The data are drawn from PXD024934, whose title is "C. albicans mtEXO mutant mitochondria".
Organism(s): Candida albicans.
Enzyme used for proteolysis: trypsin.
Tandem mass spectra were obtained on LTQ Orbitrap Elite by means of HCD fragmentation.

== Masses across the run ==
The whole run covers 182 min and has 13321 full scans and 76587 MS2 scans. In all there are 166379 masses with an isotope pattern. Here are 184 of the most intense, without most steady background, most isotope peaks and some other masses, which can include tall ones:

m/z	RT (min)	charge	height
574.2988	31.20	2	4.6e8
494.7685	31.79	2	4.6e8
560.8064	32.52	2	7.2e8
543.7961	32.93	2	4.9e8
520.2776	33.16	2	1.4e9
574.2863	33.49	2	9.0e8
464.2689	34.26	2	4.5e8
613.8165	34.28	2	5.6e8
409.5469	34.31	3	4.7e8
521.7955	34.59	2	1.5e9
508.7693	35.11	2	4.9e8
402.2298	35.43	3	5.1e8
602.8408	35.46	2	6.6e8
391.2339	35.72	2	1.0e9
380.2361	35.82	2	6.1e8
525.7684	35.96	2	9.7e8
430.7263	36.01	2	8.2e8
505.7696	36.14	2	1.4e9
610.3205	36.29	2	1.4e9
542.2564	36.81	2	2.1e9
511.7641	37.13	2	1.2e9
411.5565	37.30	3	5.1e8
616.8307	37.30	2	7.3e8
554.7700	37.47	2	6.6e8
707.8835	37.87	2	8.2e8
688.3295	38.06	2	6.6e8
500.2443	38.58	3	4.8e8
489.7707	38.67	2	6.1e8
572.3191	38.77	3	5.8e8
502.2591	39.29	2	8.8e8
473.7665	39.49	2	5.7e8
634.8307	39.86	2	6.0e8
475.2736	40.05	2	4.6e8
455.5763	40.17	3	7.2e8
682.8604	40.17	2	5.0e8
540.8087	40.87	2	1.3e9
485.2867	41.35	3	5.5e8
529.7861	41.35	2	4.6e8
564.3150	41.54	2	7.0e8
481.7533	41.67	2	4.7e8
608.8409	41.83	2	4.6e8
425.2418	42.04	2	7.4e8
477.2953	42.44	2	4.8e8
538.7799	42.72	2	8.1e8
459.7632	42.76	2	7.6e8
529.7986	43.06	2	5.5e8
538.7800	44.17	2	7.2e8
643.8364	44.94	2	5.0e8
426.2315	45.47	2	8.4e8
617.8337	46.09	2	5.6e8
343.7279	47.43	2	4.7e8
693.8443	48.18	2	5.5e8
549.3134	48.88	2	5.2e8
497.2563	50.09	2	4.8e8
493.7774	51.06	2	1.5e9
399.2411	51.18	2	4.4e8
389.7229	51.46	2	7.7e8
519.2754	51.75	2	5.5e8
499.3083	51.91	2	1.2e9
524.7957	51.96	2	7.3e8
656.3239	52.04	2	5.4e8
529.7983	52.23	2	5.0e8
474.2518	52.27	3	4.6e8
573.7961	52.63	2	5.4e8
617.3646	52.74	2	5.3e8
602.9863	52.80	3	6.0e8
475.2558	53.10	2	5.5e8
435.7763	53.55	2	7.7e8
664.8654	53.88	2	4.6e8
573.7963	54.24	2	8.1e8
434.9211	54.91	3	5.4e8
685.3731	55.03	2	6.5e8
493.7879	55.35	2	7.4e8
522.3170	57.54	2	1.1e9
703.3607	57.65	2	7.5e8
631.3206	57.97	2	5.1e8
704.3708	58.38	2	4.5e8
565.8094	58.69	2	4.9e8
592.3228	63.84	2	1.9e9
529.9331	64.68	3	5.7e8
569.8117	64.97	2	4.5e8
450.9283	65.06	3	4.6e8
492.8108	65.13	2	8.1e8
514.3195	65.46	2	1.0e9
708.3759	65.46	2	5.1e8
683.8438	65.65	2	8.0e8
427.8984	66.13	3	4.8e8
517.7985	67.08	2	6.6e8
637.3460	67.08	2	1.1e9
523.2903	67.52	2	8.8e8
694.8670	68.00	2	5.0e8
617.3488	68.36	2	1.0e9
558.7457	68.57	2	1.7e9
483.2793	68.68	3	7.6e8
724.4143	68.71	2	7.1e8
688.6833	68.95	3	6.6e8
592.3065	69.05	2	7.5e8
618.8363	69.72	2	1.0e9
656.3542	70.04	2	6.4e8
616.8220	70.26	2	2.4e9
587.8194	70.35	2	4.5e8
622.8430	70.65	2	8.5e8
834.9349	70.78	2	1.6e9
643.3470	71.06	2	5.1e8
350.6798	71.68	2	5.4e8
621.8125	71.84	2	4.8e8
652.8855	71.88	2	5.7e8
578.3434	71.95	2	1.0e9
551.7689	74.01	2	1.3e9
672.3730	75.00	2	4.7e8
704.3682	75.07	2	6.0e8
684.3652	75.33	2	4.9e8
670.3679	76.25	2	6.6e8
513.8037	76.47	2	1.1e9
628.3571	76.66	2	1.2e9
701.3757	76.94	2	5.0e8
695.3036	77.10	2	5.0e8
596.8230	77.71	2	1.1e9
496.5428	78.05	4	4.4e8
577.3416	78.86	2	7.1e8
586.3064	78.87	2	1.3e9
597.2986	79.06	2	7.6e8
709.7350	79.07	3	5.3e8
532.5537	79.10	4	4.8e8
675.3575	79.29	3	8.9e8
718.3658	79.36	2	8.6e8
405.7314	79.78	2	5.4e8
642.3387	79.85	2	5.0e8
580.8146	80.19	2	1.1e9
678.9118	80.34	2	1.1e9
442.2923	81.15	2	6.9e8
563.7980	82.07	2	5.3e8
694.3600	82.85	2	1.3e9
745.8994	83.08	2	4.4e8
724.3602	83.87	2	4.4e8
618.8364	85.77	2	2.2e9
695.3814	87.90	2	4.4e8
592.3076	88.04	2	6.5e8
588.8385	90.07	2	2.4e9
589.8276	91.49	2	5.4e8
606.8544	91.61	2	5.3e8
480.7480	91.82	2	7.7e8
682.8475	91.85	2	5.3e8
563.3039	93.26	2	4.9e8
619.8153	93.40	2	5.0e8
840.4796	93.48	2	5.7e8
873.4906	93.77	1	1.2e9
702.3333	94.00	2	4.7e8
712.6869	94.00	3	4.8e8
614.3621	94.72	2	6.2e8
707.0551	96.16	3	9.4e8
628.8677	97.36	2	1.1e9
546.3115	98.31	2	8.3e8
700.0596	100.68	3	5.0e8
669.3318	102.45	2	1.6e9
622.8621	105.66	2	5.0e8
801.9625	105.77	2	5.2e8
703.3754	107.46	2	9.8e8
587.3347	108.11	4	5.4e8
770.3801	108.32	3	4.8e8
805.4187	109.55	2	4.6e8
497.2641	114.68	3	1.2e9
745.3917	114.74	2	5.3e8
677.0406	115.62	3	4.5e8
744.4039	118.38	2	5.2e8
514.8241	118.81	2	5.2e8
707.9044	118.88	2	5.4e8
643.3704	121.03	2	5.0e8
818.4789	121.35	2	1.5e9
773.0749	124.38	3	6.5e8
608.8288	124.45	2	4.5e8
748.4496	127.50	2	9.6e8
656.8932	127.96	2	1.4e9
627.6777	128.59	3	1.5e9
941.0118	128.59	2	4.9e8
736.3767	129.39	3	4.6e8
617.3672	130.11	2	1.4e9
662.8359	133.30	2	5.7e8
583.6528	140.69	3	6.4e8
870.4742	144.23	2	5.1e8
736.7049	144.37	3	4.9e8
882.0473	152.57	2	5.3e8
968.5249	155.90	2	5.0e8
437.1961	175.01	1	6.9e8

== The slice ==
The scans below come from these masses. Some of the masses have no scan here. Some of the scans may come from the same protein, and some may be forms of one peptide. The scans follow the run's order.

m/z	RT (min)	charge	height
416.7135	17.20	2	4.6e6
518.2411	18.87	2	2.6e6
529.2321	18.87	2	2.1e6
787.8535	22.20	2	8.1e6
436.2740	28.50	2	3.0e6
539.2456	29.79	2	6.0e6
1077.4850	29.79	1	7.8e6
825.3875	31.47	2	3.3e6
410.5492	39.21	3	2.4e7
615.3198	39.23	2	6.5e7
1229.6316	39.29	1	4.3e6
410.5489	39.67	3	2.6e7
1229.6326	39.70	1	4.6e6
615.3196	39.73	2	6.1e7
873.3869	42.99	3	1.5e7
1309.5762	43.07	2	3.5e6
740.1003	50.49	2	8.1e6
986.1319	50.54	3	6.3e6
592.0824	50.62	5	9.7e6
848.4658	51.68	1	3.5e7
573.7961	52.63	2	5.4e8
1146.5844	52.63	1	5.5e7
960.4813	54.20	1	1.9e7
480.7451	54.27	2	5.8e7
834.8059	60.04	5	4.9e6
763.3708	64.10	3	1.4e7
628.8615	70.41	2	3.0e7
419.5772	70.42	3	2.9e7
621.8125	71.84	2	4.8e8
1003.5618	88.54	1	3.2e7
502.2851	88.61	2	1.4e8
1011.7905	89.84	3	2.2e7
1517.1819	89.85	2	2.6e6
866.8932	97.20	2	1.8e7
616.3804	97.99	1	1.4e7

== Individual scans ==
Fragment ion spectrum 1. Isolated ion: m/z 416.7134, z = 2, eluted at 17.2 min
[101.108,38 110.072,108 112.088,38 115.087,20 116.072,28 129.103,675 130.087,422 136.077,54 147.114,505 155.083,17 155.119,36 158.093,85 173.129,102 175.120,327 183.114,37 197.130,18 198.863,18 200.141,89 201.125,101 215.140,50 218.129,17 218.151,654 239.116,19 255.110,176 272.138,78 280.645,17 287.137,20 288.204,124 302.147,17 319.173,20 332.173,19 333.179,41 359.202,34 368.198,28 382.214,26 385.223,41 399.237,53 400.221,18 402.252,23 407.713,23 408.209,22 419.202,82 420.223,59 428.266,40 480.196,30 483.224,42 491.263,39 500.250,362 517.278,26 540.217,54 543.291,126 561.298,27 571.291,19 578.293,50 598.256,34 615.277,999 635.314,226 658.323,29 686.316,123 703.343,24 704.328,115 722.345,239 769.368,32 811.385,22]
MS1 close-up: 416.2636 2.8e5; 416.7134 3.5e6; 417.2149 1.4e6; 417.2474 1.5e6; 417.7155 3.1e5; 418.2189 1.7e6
Candidates, best first:
  DRIDDAK	0.99
Ions assigned: 101.108 imm(K), 112.088 imm(R-NH3), 129.103 y1-H2O, 130.087 y1-NH3, 147.114 y1, 200.141 y2-H2O, 201.125 y2-NH3, 218.151 y2, 255.110 b2-NH3, 272.138 b2, 333.179 y3, 359.202 y6++, 368.198 b3-NH3, 385.223 b3, 407.713 precursor-H2O++, 483.224 b4-NH3, 500.250 b4, 561.298 y5, 598.256 b5-NH3, 615.277 b5, 658.323 a6, 686.316 b6

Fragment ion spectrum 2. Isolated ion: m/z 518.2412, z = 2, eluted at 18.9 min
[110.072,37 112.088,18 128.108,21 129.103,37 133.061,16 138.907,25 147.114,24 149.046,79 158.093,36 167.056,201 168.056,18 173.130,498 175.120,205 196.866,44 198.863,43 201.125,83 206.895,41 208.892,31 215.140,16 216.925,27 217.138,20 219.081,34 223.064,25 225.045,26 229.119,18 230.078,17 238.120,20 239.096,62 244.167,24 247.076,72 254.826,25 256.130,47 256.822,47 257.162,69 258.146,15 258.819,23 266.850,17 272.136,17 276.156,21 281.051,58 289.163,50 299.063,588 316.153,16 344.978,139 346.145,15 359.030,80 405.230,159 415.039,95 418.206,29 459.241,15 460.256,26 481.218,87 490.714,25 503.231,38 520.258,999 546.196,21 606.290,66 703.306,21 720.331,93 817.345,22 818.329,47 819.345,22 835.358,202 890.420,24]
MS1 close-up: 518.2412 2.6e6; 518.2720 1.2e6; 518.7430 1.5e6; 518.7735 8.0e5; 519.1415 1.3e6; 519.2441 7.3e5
Candidates, best first:
  SLDNSTENR	0.99
Ions assigned: 112.088 imm(R-NH3), 158.093 y1-NH3, 173.130 a2, 175.120 y1, 201.125 b2, 272.136 y2-NH3, 289.163 y2, 316.153 b3, 418.206 y3, 606.290 y5, 703.306 y6-NH3, 720.331 y6, 817.345 y7-H2O, 818.329 y7-NH3, 835.358 y7

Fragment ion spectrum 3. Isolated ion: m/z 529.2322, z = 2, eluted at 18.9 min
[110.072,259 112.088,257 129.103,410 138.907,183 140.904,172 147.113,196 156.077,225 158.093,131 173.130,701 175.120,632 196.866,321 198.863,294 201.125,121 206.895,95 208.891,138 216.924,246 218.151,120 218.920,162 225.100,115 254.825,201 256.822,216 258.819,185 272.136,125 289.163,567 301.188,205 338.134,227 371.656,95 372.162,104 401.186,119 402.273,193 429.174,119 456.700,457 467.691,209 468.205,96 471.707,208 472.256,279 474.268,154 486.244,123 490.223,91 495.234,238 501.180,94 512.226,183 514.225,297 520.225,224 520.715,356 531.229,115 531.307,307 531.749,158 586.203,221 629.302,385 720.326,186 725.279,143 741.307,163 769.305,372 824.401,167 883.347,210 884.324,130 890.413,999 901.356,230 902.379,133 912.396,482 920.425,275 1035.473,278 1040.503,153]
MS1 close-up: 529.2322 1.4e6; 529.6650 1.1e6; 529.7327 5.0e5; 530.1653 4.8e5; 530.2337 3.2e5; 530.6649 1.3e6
Relative to scan 2, this peptide measures about 21.98 Da heavier. The peaks in common include that scan's b2, y1, y2 and y6. Shifted by that mass: that scan's b3 to 338.134.
Candidates, best first:
  SLDNSTENR with a sodium ion in place of a proton (+21.982 Da) (unlocalised)	0.90
Ions assigned: 112.088 imm(R-NH3), 158.093 y1-NH3, 173.130 a2, 175.120 y1, 201.125 b2, 272.136 y2-NH3, 289.163 y2, 338.134 b3, 429.174 y7++, 520.225 precursor-H2O++, 520.715 precursor-NH3++, 720.326 y6, 741.307 a7, 769.305 b7, 883.347 b8

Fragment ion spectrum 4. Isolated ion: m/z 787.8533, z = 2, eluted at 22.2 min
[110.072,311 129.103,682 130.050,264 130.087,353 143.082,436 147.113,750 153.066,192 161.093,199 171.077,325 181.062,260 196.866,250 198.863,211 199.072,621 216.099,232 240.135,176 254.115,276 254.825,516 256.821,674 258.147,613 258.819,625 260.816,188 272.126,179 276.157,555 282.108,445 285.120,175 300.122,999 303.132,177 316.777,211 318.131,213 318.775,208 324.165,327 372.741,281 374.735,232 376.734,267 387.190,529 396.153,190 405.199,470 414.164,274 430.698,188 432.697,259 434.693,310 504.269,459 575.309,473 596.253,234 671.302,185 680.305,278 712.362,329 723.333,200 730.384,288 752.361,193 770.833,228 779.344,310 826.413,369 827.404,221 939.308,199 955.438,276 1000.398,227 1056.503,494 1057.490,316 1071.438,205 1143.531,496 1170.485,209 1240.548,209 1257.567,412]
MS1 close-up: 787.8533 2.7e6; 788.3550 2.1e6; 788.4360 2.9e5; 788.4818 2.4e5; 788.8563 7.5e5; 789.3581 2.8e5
Candidates, best first:
  [Acetyl]-SSTNSTENHAVEEK	0.99
Ions assigned: 110.072 imm(H), 129.103 y1-H2O, 130.050 b1, 130.087 y1-NH3, 147.113 y1, 199.072 b2-H2O, 216.099 internal TN, 258.147 y2-H2O, 276.157 y2, 285.120 internal STN-H2O, 300.122 b3-H2O, 303.132 internal STN, 318.131 b3, 387.190 y3-H2O, 405.199 y3, 414.164 b4-H2O, 504.269 y4, 575.309 y5, 671.302 y12-NH3++, 712.362 y6, 723.333 y13++, 779.344 precursor-NH3++, 826.413 y7, 955.438 y8, 1000.398 b9, 1056.503 y9, 1071.438 b10, 1143.531 y10, 1240.548 y11-NH3, 1257.567 y11

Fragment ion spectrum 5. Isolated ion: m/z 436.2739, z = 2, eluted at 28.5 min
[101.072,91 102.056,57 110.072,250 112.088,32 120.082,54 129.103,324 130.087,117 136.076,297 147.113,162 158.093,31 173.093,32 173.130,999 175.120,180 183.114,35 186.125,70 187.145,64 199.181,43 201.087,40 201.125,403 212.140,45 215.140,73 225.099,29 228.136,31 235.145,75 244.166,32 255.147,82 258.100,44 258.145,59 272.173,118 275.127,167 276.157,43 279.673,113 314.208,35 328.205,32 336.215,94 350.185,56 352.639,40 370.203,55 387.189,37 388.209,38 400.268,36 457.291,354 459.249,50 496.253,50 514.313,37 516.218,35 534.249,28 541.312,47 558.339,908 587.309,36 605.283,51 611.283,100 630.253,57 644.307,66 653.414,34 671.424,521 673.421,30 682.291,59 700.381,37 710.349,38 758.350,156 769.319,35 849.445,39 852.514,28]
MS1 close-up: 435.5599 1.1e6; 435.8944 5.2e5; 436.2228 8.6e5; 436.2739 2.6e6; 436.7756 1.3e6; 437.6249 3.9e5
Candidates, best first:
  SLITGKPR	0.99
Ions assigned: 112.088 imm(R-NH3), 158.093 y1-NH3, 173.130 a2, 175.120 y1, 183.114 b2-H2O, 186.125 internal GK, 187.145 internal IT-CO, 201.125 b2, 215.140 internal IT, 255.147 y2-NH3, 272.173 y2, 279.673 y5++, 314.208 b3, 336.215 y6++, 400.268 y3, 457.291 y4, 541.312 y5-NH3, 558.339 y5, 653.414 y6-H2O, 671.424 y6

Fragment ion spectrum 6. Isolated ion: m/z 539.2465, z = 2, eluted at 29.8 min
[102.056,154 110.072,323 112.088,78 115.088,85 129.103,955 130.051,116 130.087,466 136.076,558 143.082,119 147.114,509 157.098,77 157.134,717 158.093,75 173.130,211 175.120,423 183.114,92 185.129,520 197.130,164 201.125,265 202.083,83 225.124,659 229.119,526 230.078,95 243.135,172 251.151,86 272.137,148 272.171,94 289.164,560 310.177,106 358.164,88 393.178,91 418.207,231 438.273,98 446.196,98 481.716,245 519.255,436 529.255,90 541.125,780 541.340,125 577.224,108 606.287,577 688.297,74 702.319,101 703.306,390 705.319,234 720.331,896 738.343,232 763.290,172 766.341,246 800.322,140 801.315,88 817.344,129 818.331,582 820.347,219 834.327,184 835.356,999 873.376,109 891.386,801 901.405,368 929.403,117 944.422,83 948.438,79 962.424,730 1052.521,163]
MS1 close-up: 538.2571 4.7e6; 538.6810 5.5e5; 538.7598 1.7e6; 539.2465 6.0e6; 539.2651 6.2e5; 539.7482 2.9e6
Compared with scan 2, the neutral mass is about 42.01 Da heavier. Shared peaks include scan 2's y1, y2, y3, y5, y6 and y7. Shifted by that mass: scan 2's b2 to 243.135, b3 to 358.164.
Candidates, best first:
  [Acetyl]-SLDNSTENR	0.99
Ions assigned: 102.056 a1, 112.088 imm(R-NH3), 130.051 b1, 158.093 y1-NH3, 175.120 y1, 225.124 b2-H2O, 243.135 b2, 272.137 y2-NH3, 289.164 y2, 358.164 b3, 418.207 y3, 519.255 y4, 606.287 y5, 702.319 y6-H2O, 703.306 y6-NH3, 720.331 y6, 817.344 y7-H2O, 818.331 y7-NH3, 835.356 y7, 948.438 y8

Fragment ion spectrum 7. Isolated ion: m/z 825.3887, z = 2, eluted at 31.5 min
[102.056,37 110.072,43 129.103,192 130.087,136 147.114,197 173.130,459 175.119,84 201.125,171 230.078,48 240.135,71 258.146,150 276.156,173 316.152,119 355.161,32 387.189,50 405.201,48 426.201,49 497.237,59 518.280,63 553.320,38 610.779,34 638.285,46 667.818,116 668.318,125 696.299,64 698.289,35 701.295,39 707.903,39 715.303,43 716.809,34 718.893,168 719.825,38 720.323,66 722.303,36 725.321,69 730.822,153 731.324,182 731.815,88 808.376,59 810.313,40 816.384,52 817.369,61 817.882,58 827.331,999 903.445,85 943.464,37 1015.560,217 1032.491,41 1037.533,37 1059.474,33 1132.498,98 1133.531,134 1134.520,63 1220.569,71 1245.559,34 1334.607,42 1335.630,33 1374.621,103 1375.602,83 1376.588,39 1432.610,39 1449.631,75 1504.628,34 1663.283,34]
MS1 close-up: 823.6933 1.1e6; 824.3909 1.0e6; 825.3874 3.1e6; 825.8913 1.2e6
Against scan 2, the neutral mass is about 614.29 Da heavier. Shared peaks include that scan's b2 and b3. Moved by the same mass: scan 2's y2 to 903.445 (y7 here), y3 to 1032.491 (y8 here), y5 to 1220.569 (y10 here), y6 to 1334.607 (y11 here), y7 to 1449.631 (y12 here).
Candidates, best first:
  SLDNSTENRDLEEK	0.99
Ions assigned: 129.103 y1-H2O, 130.087 y1-NH3, 147.114 y1, 173.130 a2, 201.125 b2, 230.078 internal DN, 258.146 y2-H2O, 276.156 y2, 316.152 b3, 387.189 y3-H2O, 405.201 y3, 518.280 y4, 610.779 y10++, 667.818 y11++, 668.318 y11++ iso1, 716.809 y12-NH3++, 725.321 y12++, 816.384 precursor-H2O++, 903.445 y7, 1032.491 y8, 1132.498 b10, 1133.531 y9, 1220.569 y10, 1245.559 b11, 1334.607 y11, 1374.621 b12, 1432.610 y12-NH3, 1449.631 y12

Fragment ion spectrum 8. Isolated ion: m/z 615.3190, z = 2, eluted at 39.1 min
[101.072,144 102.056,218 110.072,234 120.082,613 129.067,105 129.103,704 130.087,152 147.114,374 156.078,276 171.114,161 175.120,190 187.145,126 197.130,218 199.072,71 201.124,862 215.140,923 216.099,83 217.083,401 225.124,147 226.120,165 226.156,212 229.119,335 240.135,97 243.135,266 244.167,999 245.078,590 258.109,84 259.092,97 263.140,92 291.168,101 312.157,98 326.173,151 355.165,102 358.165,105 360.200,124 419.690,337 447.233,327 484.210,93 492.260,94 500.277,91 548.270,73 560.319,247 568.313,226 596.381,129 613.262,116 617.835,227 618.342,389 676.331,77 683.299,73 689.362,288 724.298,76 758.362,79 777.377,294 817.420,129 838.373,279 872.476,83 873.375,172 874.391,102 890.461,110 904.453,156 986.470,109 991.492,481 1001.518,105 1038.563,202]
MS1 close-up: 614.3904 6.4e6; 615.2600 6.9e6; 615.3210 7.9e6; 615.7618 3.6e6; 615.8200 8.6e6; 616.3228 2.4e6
Candidates, best first:
  DLEEKEEIPK	0.99
Ions assigned: 102.056 imm(E), 129.103 y1-H2O, 130.087 y1-NH3, 147.114 y1, 201.124 a2, 226.156 y2-H2O, 229.119 b2, 244.167 y2, 358.165 b3, 492.260 y8-H2O++, 500.277 internal LEEK, 872.476 y7, 986.470 b8, 1001.518 y8

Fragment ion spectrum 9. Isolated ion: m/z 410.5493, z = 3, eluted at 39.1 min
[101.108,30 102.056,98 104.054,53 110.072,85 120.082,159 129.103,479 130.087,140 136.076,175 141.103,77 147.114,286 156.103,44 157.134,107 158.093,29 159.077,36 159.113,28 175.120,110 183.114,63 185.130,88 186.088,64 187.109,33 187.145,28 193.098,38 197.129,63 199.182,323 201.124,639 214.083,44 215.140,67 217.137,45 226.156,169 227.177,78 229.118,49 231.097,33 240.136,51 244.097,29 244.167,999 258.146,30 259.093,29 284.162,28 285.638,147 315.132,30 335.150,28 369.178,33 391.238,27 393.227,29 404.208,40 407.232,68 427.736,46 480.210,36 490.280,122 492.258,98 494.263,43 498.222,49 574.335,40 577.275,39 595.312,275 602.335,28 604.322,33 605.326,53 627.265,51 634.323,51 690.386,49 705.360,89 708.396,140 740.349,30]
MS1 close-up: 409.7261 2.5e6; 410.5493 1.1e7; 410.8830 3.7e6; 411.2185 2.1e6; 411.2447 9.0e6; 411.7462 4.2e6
The same neutral mass as scan 8, in a different charge state and at about the same time. The peaks in common include that scan's b2, y1 and y2.
Candidates, best first:
  DLEEKEEIPK	0.90
Ions assigned: 101.108 imm(K), 102.056 imm(E), 129.103 y1-H2O, 130.087 y1-NH3, 147.114 y1, 201.124 a2, 226.156 y2-H2O, 229.118 b2, 244.167 y2, 427.736 y7-H2O++, 492.258 y8-H2O++

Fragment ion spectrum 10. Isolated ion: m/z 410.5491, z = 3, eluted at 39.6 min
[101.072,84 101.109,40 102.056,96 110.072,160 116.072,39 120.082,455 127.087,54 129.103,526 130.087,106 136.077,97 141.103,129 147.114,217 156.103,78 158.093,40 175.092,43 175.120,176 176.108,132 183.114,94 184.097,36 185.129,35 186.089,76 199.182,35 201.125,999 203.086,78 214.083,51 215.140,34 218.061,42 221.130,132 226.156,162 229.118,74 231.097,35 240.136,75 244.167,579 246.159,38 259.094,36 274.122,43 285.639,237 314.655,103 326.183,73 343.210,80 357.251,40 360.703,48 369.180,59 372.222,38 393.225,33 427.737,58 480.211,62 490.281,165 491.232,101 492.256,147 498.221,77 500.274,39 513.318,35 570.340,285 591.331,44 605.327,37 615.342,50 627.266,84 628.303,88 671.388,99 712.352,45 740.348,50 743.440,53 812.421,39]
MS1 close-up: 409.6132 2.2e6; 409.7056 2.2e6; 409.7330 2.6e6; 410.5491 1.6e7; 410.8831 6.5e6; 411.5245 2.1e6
The same precursor as scan 9. Recurring here: scan 9's b2, y1 and y2.
Candidates, best first:
  DLEEKEEIPK	0.99
Ions assigned: 101.109 imm(K), 102.056 imm(E), 129.103 y1-H2O, 130.087 y1-NH3, 147.114 y1, 201.125 a2, 226.156 y2-H2O, 229.118 b2, 244.167 y2, 357.251 y3, 372.222 y6++, 427.737 y7-H2O++, 492.256 y8-H2O++, 500.274 internal LEEK, 615.342 y5, 743.440 y6

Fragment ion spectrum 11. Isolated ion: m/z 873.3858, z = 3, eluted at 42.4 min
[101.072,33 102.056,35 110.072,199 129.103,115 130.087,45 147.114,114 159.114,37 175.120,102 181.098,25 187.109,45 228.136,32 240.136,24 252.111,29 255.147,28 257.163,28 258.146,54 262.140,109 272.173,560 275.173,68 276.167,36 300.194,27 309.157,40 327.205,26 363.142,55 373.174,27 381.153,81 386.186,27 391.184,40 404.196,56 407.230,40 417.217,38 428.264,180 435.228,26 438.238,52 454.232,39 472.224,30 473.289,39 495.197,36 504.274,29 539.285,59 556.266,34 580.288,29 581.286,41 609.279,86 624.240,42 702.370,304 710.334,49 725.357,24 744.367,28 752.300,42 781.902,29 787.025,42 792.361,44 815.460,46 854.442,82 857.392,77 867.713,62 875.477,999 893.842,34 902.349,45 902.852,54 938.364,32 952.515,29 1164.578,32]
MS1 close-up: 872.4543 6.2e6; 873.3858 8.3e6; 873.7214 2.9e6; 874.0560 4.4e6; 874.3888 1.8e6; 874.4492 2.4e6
Candidates, best first:
  NEHNEQGEQNENNEHIPTLEDK	0.99
Ions assigned: 101.072 imm(Q), 102.056 imm(E), 110.072 imm(H), 129.103 y1-H2O, 130.087 y1-NH3, 147.114 y1, 262.140 y2, 363.142 b3-H2O, 373.174 y3-H2O, 381.153 b3, 391.184 y3, 495.197 b4, 504.274 y4, 556.266 internal PTLED, 624.240 b5, 702.370 y6, 752.300 b6, 792.361 y20+++, 815.460 y7, 867.713 precursor-NH3+++, 893.842 b15-NH3++, 902.349 b15++, 902.852 b15++ iso1, 938.364 b8, 952.515 y8

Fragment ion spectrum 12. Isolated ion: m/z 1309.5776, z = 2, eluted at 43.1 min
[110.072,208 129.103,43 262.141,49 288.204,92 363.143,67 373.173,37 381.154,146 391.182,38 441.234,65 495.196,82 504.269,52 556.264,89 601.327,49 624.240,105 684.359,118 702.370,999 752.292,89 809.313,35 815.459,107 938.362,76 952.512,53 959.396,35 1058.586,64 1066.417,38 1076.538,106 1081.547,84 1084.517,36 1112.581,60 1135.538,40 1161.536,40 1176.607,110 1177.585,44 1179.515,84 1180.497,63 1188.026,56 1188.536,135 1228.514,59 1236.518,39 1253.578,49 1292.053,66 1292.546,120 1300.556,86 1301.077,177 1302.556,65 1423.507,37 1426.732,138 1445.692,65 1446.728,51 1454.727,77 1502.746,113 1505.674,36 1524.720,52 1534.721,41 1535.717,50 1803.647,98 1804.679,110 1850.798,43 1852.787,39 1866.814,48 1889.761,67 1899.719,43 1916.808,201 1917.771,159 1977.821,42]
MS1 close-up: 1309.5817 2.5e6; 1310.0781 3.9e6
Same neutral mass as scan 11, in a different charge state. Recurring here: scan 11's b6, b8, y2, y3, y4, y6, y7 and y8.
Candidates, best first:
  NEHNEQGEQNENNEHIPTLEDK	0.99
Ions assigned: 110.072 imm(H), 129.103 y1-H2O, 262.141 y2, 363.143 b3-H2O, 373.173 y3-H2O, 381.154 b3, 391.182 y3, 441.234 internal PTLE, 495.196 b4, 504.269 y4, 556.264 internal PTLED, 624.240 b5, 684.359 y6-H2O, 702.370 y6, 752.292 b6, 809.313 b7, 815.459 y7, 938.362 b8, 952.512 y8, 1066.417 b9, 1081.547 y9, 1177.585 y10-H2O, 1179.515 y20-NH3++, 1188.026 y20++, 1188.536 y20++ iso1, 1236.518 b21++, 1300.556 precursor-H2O++, 1301.077 precursor-NH3++, 1534.721 y13-H2O, 1535.717 y13-NH3, 1866.814 y16, 1899.719 b16-NH3, 1916.808 b16

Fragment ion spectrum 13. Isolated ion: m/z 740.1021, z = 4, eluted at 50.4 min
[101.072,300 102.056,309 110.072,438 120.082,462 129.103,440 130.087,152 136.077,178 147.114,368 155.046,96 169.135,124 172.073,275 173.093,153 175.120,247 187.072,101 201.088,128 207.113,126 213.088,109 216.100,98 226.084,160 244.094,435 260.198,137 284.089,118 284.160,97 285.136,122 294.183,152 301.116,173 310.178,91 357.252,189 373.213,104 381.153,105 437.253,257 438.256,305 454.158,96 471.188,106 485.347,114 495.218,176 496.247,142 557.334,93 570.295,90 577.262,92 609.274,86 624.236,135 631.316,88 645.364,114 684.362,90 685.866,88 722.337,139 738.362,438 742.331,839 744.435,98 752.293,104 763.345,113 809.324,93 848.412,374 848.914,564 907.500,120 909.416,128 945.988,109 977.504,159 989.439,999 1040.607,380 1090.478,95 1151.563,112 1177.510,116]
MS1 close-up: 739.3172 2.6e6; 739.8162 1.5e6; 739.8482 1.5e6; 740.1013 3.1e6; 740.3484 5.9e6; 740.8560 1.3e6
Candidates, best first:
  NEHNEQGEQNENNEHIPTLEDKPLK selected as M+1	0.90
Ions assigned: 101.072 imm(Q), 102.056 imm(E), 110.072 imm(H), 129.103 y1-H2O, 130.087 y1-NH3, 147.114 y1, 216.100 a2, 226.084 b2-H2O, 244.094 b2, 260.198 y2, 357.252 y3, 381.153 b3, 485.347 y4, 624.236 b5, 684.362 internal PTLEDK, 752.293 b6, 809.324 b7, 945.988 y16++, 1040.607 y9

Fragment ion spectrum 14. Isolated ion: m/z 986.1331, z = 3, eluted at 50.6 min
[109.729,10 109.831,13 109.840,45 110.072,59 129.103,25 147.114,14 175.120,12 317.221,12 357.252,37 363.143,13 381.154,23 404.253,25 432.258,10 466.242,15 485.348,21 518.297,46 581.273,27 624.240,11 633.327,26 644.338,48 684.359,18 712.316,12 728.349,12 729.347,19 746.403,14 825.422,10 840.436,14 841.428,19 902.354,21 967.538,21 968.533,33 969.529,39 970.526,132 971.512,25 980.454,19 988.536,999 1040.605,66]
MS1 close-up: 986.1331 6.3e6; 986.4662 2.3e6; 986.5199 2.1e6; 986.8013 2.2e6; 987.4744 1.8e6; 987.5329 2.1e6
Relative to scan 12, this peptide measures about 338.24 Da heavier. The peaks in common include that scan's b3 and b5. Moved by the same mass: that scan's y6 to 1040.605 (y9 here).
Candidates, best first:
  NEHNEQGEQNENNEHIPTLEDKPLK	0.90
Ions assigned: 110.072 imm(H), 129.103 y1-H2O, 147.114 y1, 357.252 y3, 363.143 b3-H2O, 381.154 b3, 485.348 y4, 624.240 b5, 902.354 b15++, 980.454 precursor-NH3+++, 1040.605 y9

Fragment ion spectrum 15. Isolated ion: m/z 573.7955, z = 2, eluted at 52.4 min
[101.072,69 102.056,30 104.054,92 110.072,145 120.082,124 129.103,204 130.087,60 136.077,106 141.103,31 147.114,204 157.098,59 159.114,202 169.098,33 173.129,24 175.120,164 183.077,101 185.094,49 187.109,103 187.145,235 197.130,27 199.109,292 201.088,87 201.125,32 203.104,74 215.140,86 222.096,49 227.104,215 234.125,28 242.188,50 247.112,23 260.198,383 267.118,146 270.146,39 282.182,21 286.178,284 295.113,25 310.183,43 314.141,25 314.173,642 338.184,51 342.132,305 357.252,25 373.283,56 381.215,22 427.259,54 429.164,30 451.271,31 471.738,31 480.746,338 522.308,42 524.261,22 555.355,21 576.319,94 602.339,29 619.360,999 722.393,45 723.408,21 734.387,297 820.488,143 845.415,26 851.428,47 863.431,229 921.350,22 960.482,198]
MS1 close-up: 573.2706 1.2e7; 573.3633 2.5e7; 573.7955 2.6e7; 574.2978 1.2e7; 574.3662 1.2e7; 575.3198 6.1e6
Candidates, best first:
  VSPEDPALYR	0.99
Ions assigned: 102.056 imm(E), 136.077 imm(Y), 159.114 a2, 169.098 b2-H2O, 175.120 y1, 187.109 b2, 282.182 internal PAL, 310.183 y5++, 338.184 y2, 342.132 internal PED, 429.164 internal SPED, 451.271 y3, 471.738 y8-H2O++, 480.746 y8++, 522.308 y4, 524.261 y9++, 602.339 y5-NH3, 619.360 y5, 734.387 y6, 845.415 y7-H2O, 863.431 y7, 960.482 y8

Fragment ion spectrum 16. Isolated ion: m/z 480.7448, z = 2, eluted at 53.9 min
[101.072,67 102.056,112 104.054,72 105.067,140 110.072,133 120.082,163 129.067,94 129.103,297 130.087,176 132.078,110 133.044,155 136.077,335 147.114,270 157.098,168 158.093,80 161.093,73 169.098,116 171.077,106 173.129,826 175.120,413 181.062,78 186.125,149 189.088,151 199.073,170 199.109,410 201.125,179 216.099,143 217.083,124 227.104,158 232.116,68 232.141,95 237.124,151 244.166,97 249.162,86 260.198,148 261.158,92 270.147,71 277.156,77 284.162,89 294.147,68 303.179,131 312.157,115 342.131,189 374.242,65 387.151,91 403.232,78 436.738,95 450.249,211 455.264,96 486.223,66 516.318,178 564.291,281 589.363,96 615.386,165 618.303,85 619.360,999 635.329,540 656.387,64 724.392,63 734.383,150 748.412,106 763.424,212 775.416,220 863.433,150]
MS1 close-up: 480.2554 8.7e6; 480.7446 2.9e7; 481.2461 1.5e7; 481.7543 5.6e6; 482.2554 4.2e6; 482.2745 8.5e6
Compared with scan 15, the neutral mass is about 186.10 Da lighter. The peaks in common include scan 15's y1, y5, y6 and y7.
Candidates, best first:
  PEDPALYR	0.95
Ions assigned: 102.056 imm(E), 136.077 imm(Y), 158.093 y1-NH3, 175.120 y1, 199.109 a2, 227.104 b2, 342.131 b3, 619.360 y5, 734.383 y6, 863.433 y7

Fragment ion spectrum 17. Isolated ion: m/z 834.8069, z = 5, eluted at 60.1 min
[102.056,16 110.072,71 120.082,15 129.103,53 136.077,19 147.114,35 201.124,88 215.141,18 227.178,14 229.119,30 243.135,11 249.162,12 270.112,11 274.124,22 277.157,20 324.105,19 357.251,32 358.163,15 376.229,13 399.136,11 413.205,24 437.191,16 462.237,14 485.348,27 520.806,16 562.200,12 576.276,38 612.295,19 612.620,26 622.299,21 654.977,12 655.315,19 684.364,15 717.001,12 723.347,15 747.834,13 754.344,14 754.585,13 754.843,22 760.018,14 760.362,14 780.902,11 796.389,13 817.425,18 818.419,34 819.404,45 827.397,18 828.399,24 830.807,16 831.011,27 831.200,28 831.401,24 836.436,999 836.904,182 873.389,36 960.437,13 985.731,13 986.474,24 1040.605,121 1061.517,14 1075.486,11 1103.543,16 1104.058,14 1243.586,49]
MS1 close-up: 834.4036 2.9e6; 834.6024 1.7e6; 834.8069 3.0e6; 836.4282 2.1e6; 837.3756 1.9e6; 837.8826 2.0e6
Candidates, best first:
  DLEEKEEIPKNEHNEQGEQNENNEHIPTLEDKPLK selected as M+3	0.40
  DLEEKEEIPKNEHNEQGEQNENN[Deamidated]EHIPTLEDKPLK selected as M+2	0.10
  DLEEKEEIPKNEHNEQGEQN[Deamidated]ENNEHIPTLEDKPLK selected as M+2	0.10
  DLEEKEEIPKNEHNEQGEQNEN[Deamidated]NEHIPTLEDKPLK selected as M+2	0.10
  another sequence or form	0.30
The extra dalton could be deamidation or an isotope peak.
Ions assigned for the first candidate: 102.056 imm(E), 110.072 imm(H), 129.103 y1-H2O, 147.114 y1, 201.124 a2, 229.119 b2, 357.251 y3, 358.163 b3, 485.348 y4, 520.806 y9++, 612.295 b15+++, 654.977 b16+++, 655.315 b16+++ iso1, 684.364 internal PTLEDK, 717.001 b18+++, 796.389 b13++, 830.807 precursor-NH3^5, 831.011 precursor-NH3^5 iso1, 873.389 b7, 986.474 b8, 1040.605 y9, 1075.486 b27+++

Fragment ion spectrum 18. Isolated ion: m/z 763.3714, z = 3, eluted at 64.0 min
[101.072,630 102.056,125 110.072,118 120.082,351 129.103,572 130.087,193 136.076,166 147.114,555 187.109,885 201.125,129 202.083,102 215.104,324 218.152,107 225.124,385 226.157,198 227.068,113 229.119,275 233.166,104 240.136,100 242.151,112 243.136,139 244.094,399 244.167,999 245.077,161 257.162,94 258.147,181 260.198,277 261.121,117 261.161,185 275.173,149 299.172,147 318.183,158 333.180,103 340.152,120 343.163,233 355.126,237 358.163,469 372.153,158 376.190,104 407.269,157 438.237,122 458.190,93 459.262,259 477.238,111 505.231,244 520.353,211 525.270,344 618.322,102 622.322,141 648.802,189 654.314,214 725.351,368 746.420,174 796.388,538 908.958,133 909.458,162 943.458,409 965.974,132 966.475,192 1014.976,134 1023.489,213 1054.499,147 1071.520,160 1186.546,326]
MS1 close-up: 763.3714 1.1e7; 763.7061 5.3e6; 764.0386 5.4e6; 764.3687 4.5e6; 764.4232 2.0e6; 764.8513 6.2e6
Candidates, best first:
  [Acetyl]-SLDNSTENRDLEEKEEIPK	0.90
Ions assigned: 102.056 a1, 129.103 y1-H2O, 130.087 y1-NH3, 147.114 y1, 225.124 b2-H2O, 226.157 y2-H2O, 243.136 b2, 244.167 y2, 340.152 b3-H2O, 343.163 internal LDN, 358.163 b3, 908.958 y15++, 909.458 y15++ iso1, 965.974 y16++, 966.475 y16++ iso1, 1014.976 y17-NH3++, 1023.489 y17++, 1071.520 y18-NH3++

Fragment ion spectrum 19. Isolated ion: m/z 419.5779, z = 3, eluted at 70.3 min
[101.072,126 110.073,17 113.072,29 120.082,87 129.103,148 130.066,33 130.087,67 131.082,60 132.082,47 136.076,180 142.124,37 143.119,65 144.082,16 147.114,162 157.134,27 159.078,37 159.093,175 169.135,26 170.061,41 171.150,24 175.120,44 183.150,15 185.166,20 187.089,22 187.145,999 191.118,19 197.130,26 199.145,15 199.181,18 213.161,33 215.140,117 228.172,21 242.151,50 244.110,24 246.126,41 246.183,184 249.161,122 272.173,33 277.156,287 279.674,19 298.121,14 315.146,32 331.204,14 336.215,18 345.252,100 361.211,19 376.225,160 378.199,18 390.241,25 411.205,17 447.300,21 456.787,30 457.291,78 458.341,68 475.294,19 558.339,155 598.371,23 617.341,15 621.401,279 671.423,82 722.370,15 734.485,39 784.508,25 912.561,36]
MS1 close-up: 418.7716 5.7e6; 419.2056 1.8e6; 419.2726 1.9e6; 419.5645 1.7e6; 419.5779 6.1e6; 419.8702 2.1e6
Candidates, best first:
  ASWGALITGKPR	0.99
Ions assigned: 131.082 a2, 159.078 b2, 159.093 imm(W), 175.120 y1, 272.173 y2, 279.674 y5++, 336.215 y6++, 456.787 y9++, 457.291 y4, 558.339 y5, 671.423 y6, 784.508 y7, 912.561 y9

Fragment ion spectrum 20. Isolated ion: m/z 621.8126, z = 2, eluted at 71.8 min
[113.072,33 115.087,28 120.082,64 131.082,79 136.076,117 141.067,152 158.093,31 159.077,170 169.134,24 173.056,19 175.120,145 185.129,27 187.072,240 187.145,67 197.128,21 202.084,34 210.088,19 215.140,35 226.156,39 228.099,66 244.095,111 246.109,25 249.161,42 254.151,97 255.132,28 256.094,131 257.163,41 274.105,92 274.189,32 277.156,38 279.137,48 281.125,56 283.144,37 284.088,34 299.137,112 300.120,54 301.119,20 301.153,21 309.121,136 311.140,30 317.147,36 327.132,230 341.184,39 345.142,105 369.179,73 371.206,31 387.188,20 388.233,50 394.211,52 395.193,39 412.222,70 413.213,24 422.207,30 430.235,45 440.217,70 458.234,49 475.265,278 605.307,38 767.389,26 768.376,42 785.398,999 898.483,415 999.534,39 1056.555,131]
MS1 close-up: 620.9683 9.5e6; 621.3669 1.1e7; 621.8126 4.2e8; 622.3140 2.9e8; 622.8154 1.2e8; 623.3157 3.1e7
Candidates, best first:
  ADGTLYFSNVR	0.99
Ions assigned: 120.082 imm(F), 136.076 imm(Y), 158.093 y1-NH3, 159.077 a2, 173.056 internal DG, 175.120 y1, 187.072 b2, 187.145 internal TL-CO, 197.128 internal TL-H2O, 202.084 internal SN, 215.140 internal TL, 244.095 b3, 249.161 internal LY-CO, 256.094 internal DGT-H2O, 257.163 y2-NH3, 274.105 internal DGT, 274.189 y2, 277.156 internal LY, 283.144 internal YF-CO, 301.153 internal SNV, 311.140 internal YF, 317.147 a4, 327.132 b4-H2O, 345.142 b4, 371.206 y3-NH3, 387.188 internal DGTL, 388.233 y3, 440.217 b5-H2O, 458.234 y4-NH3, 475.265 y4, 605.307 y5-NH3, 767.389 y6-H2O, 768.376 y6-NH3, 785.398 y6, 898.483 y7, 999.534 y8, 1056.555 y9

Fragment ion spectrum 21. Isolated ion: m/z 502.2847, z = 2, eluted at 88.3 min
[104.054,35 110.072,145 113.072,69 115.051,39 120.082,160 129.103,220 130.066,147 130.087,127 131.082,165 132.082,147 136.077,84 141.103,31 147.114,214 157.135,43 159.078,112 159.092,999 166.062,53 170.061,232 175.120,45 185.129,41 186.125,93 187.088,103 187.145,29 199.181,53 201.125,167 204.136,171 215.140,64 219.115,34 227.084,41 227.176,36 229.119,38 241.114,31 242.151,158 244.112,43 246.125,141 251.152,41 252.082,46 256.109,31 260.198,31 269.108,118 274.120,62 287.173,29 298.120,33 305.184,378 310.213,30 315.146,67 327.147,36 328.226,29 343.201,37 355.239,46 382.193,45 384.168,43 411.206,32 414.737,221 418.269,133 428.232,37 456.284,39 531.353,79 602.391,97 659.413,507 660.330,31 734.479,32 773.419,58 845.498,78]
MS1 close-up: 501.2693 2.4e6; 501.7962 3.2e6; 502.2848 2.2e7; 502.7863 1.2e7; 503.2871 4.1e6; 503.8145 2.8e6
Relative to scan 19, this peptide measures about 253.16 Da lighter. Shared peaks include that scan's b2. Shifted by that mass: scan 19's y4 to 204.136 (y2 here), y5 to 305.184 (y3 here), y6 to 418.269 (y4 here), y7 to 531.353 (y5 here), y9 to 659.413 (y7 here).
Candidates, best first:
  ASWGALITGK	0.99
Ions assigned: 129.103 y1-H2O, 130.087 y1-NH3, 131.082 a2, 147.114 y1, 157.135 internal AL-CO, 159.078 b2, 159.092 imm(W), 185.129 internal AL, 186.125 y2-H2O, 187.145 internal IT-CO, 199.181 internal LI-CO, 204.136 y2, 215.140 internal IT, 227.176 internal LI, 242.151 internal GAL, 244.112 internal WG, 246.125 internal SW-CO, 256.109 internal SW-H2O, 274.120 internal SW, 287.173 y3-H2O, 305.184 y3, 310.213 internal LIT-H2O, 315.146 internal WGA, 327.147 b3-H2O, 328.226 internal LIT, 384.168 b4-H2O, 414.737 y8-NH3++, 418.269 y4, 428.232 internal WGAL, 531.353 y5, 602.391 y6, 659.413 y7, 845.498 y8

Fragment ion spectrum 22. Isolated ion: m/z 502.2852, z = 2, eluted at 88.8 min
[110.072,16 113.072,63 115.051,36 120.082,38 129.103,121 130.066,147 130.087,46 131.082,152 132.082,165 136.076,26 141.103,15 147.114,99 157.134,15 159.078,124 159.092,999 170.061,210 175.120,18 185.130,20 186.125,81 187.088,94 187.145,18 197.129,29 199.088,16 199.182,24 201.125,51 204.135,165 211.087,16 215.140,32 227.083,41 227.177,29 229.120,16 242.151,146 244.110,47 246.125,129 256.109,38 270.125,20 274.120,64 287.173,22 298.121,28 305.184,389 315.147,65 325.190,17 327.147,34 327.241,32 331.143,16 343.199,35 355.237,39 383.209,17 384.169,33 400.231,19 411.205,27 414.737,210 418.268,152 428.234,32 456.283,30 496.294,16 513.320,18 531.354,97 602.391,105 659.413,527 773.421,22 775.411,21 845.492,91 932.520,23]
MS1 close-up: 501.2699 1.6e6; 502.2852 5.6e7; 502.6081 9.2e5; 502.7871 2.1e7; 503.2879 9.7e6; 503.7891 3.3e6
The same precursor as scan 21. Recurring here: scan 21's y1, y2, y3, y4, y5, y6, y7 and y8.
Candidates, best first:
  ASWGALITGK	0.99
Ions assigned: 129.103 y1-H2O, 130.087 y1-NH3, 131.082 a2, 147.114 y1, 157.134 internal AL-CO, 159.078 b2, 159.092 imm(W), 185.130 internal AL, 186.125 y2-H2O, 187.145 internal IT-CO, 197.129 internal IT-H2O, 199.182 internal LI-CO, 204.135 y2, 215.140 internal IT, 227.177 internal LI, 242.151 internal GAL, 244.110 internal WG, 246.125 internal SW-CO, 256.109 internal SW-H2O, 274.120 internal SW, 287.173 y3-H2O, 305.184 y3, 315.147 internal WGA, 327.147 b3-H2O, 331.143 internal SWG, 355.237 internal GALI, 384.169 b4-H2O, 414.737 y8-NH3++, 418.268 y4, 428.234 internal WGAL, 531.354 y5, 602.391 y6, 659.413 y7, 845.492 y8, 932.520 y9

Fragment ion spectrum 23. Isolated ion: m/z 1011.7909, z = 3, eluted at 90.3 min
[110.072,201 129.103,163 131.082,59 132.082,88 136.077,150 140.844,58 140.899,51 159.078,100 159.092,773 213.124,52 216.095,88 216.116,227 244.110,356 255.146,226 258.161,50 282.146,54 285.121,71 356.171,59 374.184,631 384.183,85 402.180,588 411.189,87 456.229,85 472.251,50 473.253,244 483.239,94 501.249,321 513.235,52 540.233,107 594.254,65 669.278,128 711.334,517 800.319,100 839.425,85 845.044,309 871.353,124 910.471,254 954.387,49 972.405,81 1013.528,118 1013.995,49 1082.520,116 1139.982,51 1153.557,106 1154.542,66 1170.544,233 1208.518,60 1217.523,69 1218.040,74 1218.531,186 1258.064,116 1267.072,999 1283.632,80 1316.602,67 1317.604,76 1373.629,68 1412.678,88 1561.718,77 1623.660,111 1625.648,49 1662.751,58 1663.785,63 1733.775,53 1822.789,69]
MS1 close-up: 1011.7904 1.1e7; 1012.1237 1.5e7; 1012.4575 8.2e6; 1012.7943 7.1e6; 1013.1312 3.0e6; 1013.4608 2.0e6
Candidates, best first:
  SAGWVPPSEEEMATSTGYAGDAKPTEEHV	0.99
Ions assigned: 110.072 imm(H), 131.082 a2, 136.077 imm(Y), 159.078 b2, 159.092 imm(W), 216.095 b3, 216.116 internal GW-CO, 244.110 internal GW, 255.146 y2, 282.146 internal PPS, 356.171 y6++, 374.184 a4, 384.183 y3, 402.180 b4, 411.189 internal PPSE, 473.253 a5, 483.239 b5-H2O, 501.249 b5, 513.235 y4, 540.233 internal PPSEE, 594.254 internal PTEEH, 669.278 internal PPSEEE, 711.334 y6, 839.425 y7, 910.471 y8, 1082.520 y10, 1153.557 y11, 1218.531 y23++, 1258.064 y24-H2O++, 1267.072 y24++, 1316.602 y12, 1317.604 y12 iso1, 1373.629 y13, 1561.718 y15, 1662.751 y16, 1733.775 y17

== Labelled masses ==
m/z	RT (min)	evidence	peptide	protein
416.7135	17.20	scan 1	DRIDDAK	HGT6
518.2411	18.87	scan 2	SLDNSTENR	HGT6
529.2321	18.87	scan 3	SLDNSTENR, carrying a sodium ion in place of a proton (+21.982 Da) at an undetermined site	HGT6
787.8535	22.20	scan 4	[Acetyl]-SSTNSTENHAVEEK	a variant or close relative of HGT6
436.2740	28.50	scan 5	SLITGKPR	a variant or close relative of HGT6
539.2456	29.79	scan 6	[Acetyl]-SLDNSTENR	HGT6
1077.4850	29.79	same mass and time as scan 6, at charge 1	[Acetyl]-SLDNSTENR	HGT6
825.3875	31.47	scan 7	SLDNSTENRDLEEK	HGT6
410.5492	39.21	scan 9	DLEEKEEIPK	HGT6
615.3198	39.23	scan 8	DLEEKEEIPK	HGT6
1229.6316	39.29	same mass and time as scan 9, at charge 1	DLEEKEEIPK	HGT6
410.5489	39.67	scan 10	DLEEKEEIPK	HGT6
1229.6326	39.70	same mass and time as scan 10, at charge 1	DLEEKEEIPK	HGT6
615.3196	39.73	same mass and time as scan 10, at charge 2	DLEEKEEIPK	HGT6
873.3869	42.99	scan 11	NEHNEQGEQNENNEHIPTLEDK	HGT6
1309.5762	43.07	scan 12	NEHNEQGEQNENNEHIPTLEDK	HGT6
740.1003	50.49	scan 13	NEHNEQGEQNENNEHIPTLEDKPLK selected as M+1	HGT6
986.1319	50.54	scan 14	NEHNEQGEQNENNEHIPTLEDKPLK	HGT6
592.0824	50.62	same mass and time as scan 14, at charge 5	NEHNEQGEQNENNEHIPTLEDKPLK	HGT6
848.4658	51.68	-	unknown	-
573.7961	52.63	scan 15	VSPEDPALYR	HGT6
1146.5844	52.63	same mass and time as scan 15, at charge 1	VSPEDPALYR	HGT6
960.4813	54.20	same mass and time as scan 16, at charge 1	PEDPALYR	HGT6
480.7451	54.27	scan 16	PEDPALYR	HGT6
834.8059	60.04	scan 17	DLEEKEEIPKNEHNEQGEQNENNEHIPTLEDKPLK selected as M+3 (only a guess)	HGT6, if the peptide is right
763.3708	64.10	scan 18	[Acetyl]-SLDNSTENRDLEEKEEIPK	HGT6
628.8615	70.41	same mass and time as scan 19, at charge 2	ASWGALITGKPR	HGT6
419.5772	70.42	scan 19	ASWGALITGKPR	HGT6
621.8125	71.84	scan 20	ADGTLYFSNVR	HGT6
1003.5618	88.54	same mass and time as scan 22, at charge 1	ASWGALITGK	HGT6
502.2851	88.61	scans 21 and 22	ASWGALITGK	HGT6
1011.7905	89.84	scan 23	SAGWVPPSEEEMATSTGYAGDAKPTEEHV	a variant or close relative of HGT6
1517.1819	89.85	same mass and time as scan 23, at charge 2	SAGWVPPSEEEMATSTGYAGDAKPTEEHV	a variant or close relative of HGT6
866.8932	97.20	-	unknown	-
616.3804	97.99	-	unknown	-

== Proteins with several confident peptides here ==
- Scans 1, 2, 3, 4, 5, 6, 7, 8, 9, 10, 11, 12, 13, 14, 15, 16, 18, 19, 20, 21, 22 and 23: 15 peptides of Hexose transporter (HGT6, Q5AD47) or of its close relatives. Scan 17 may belong here too.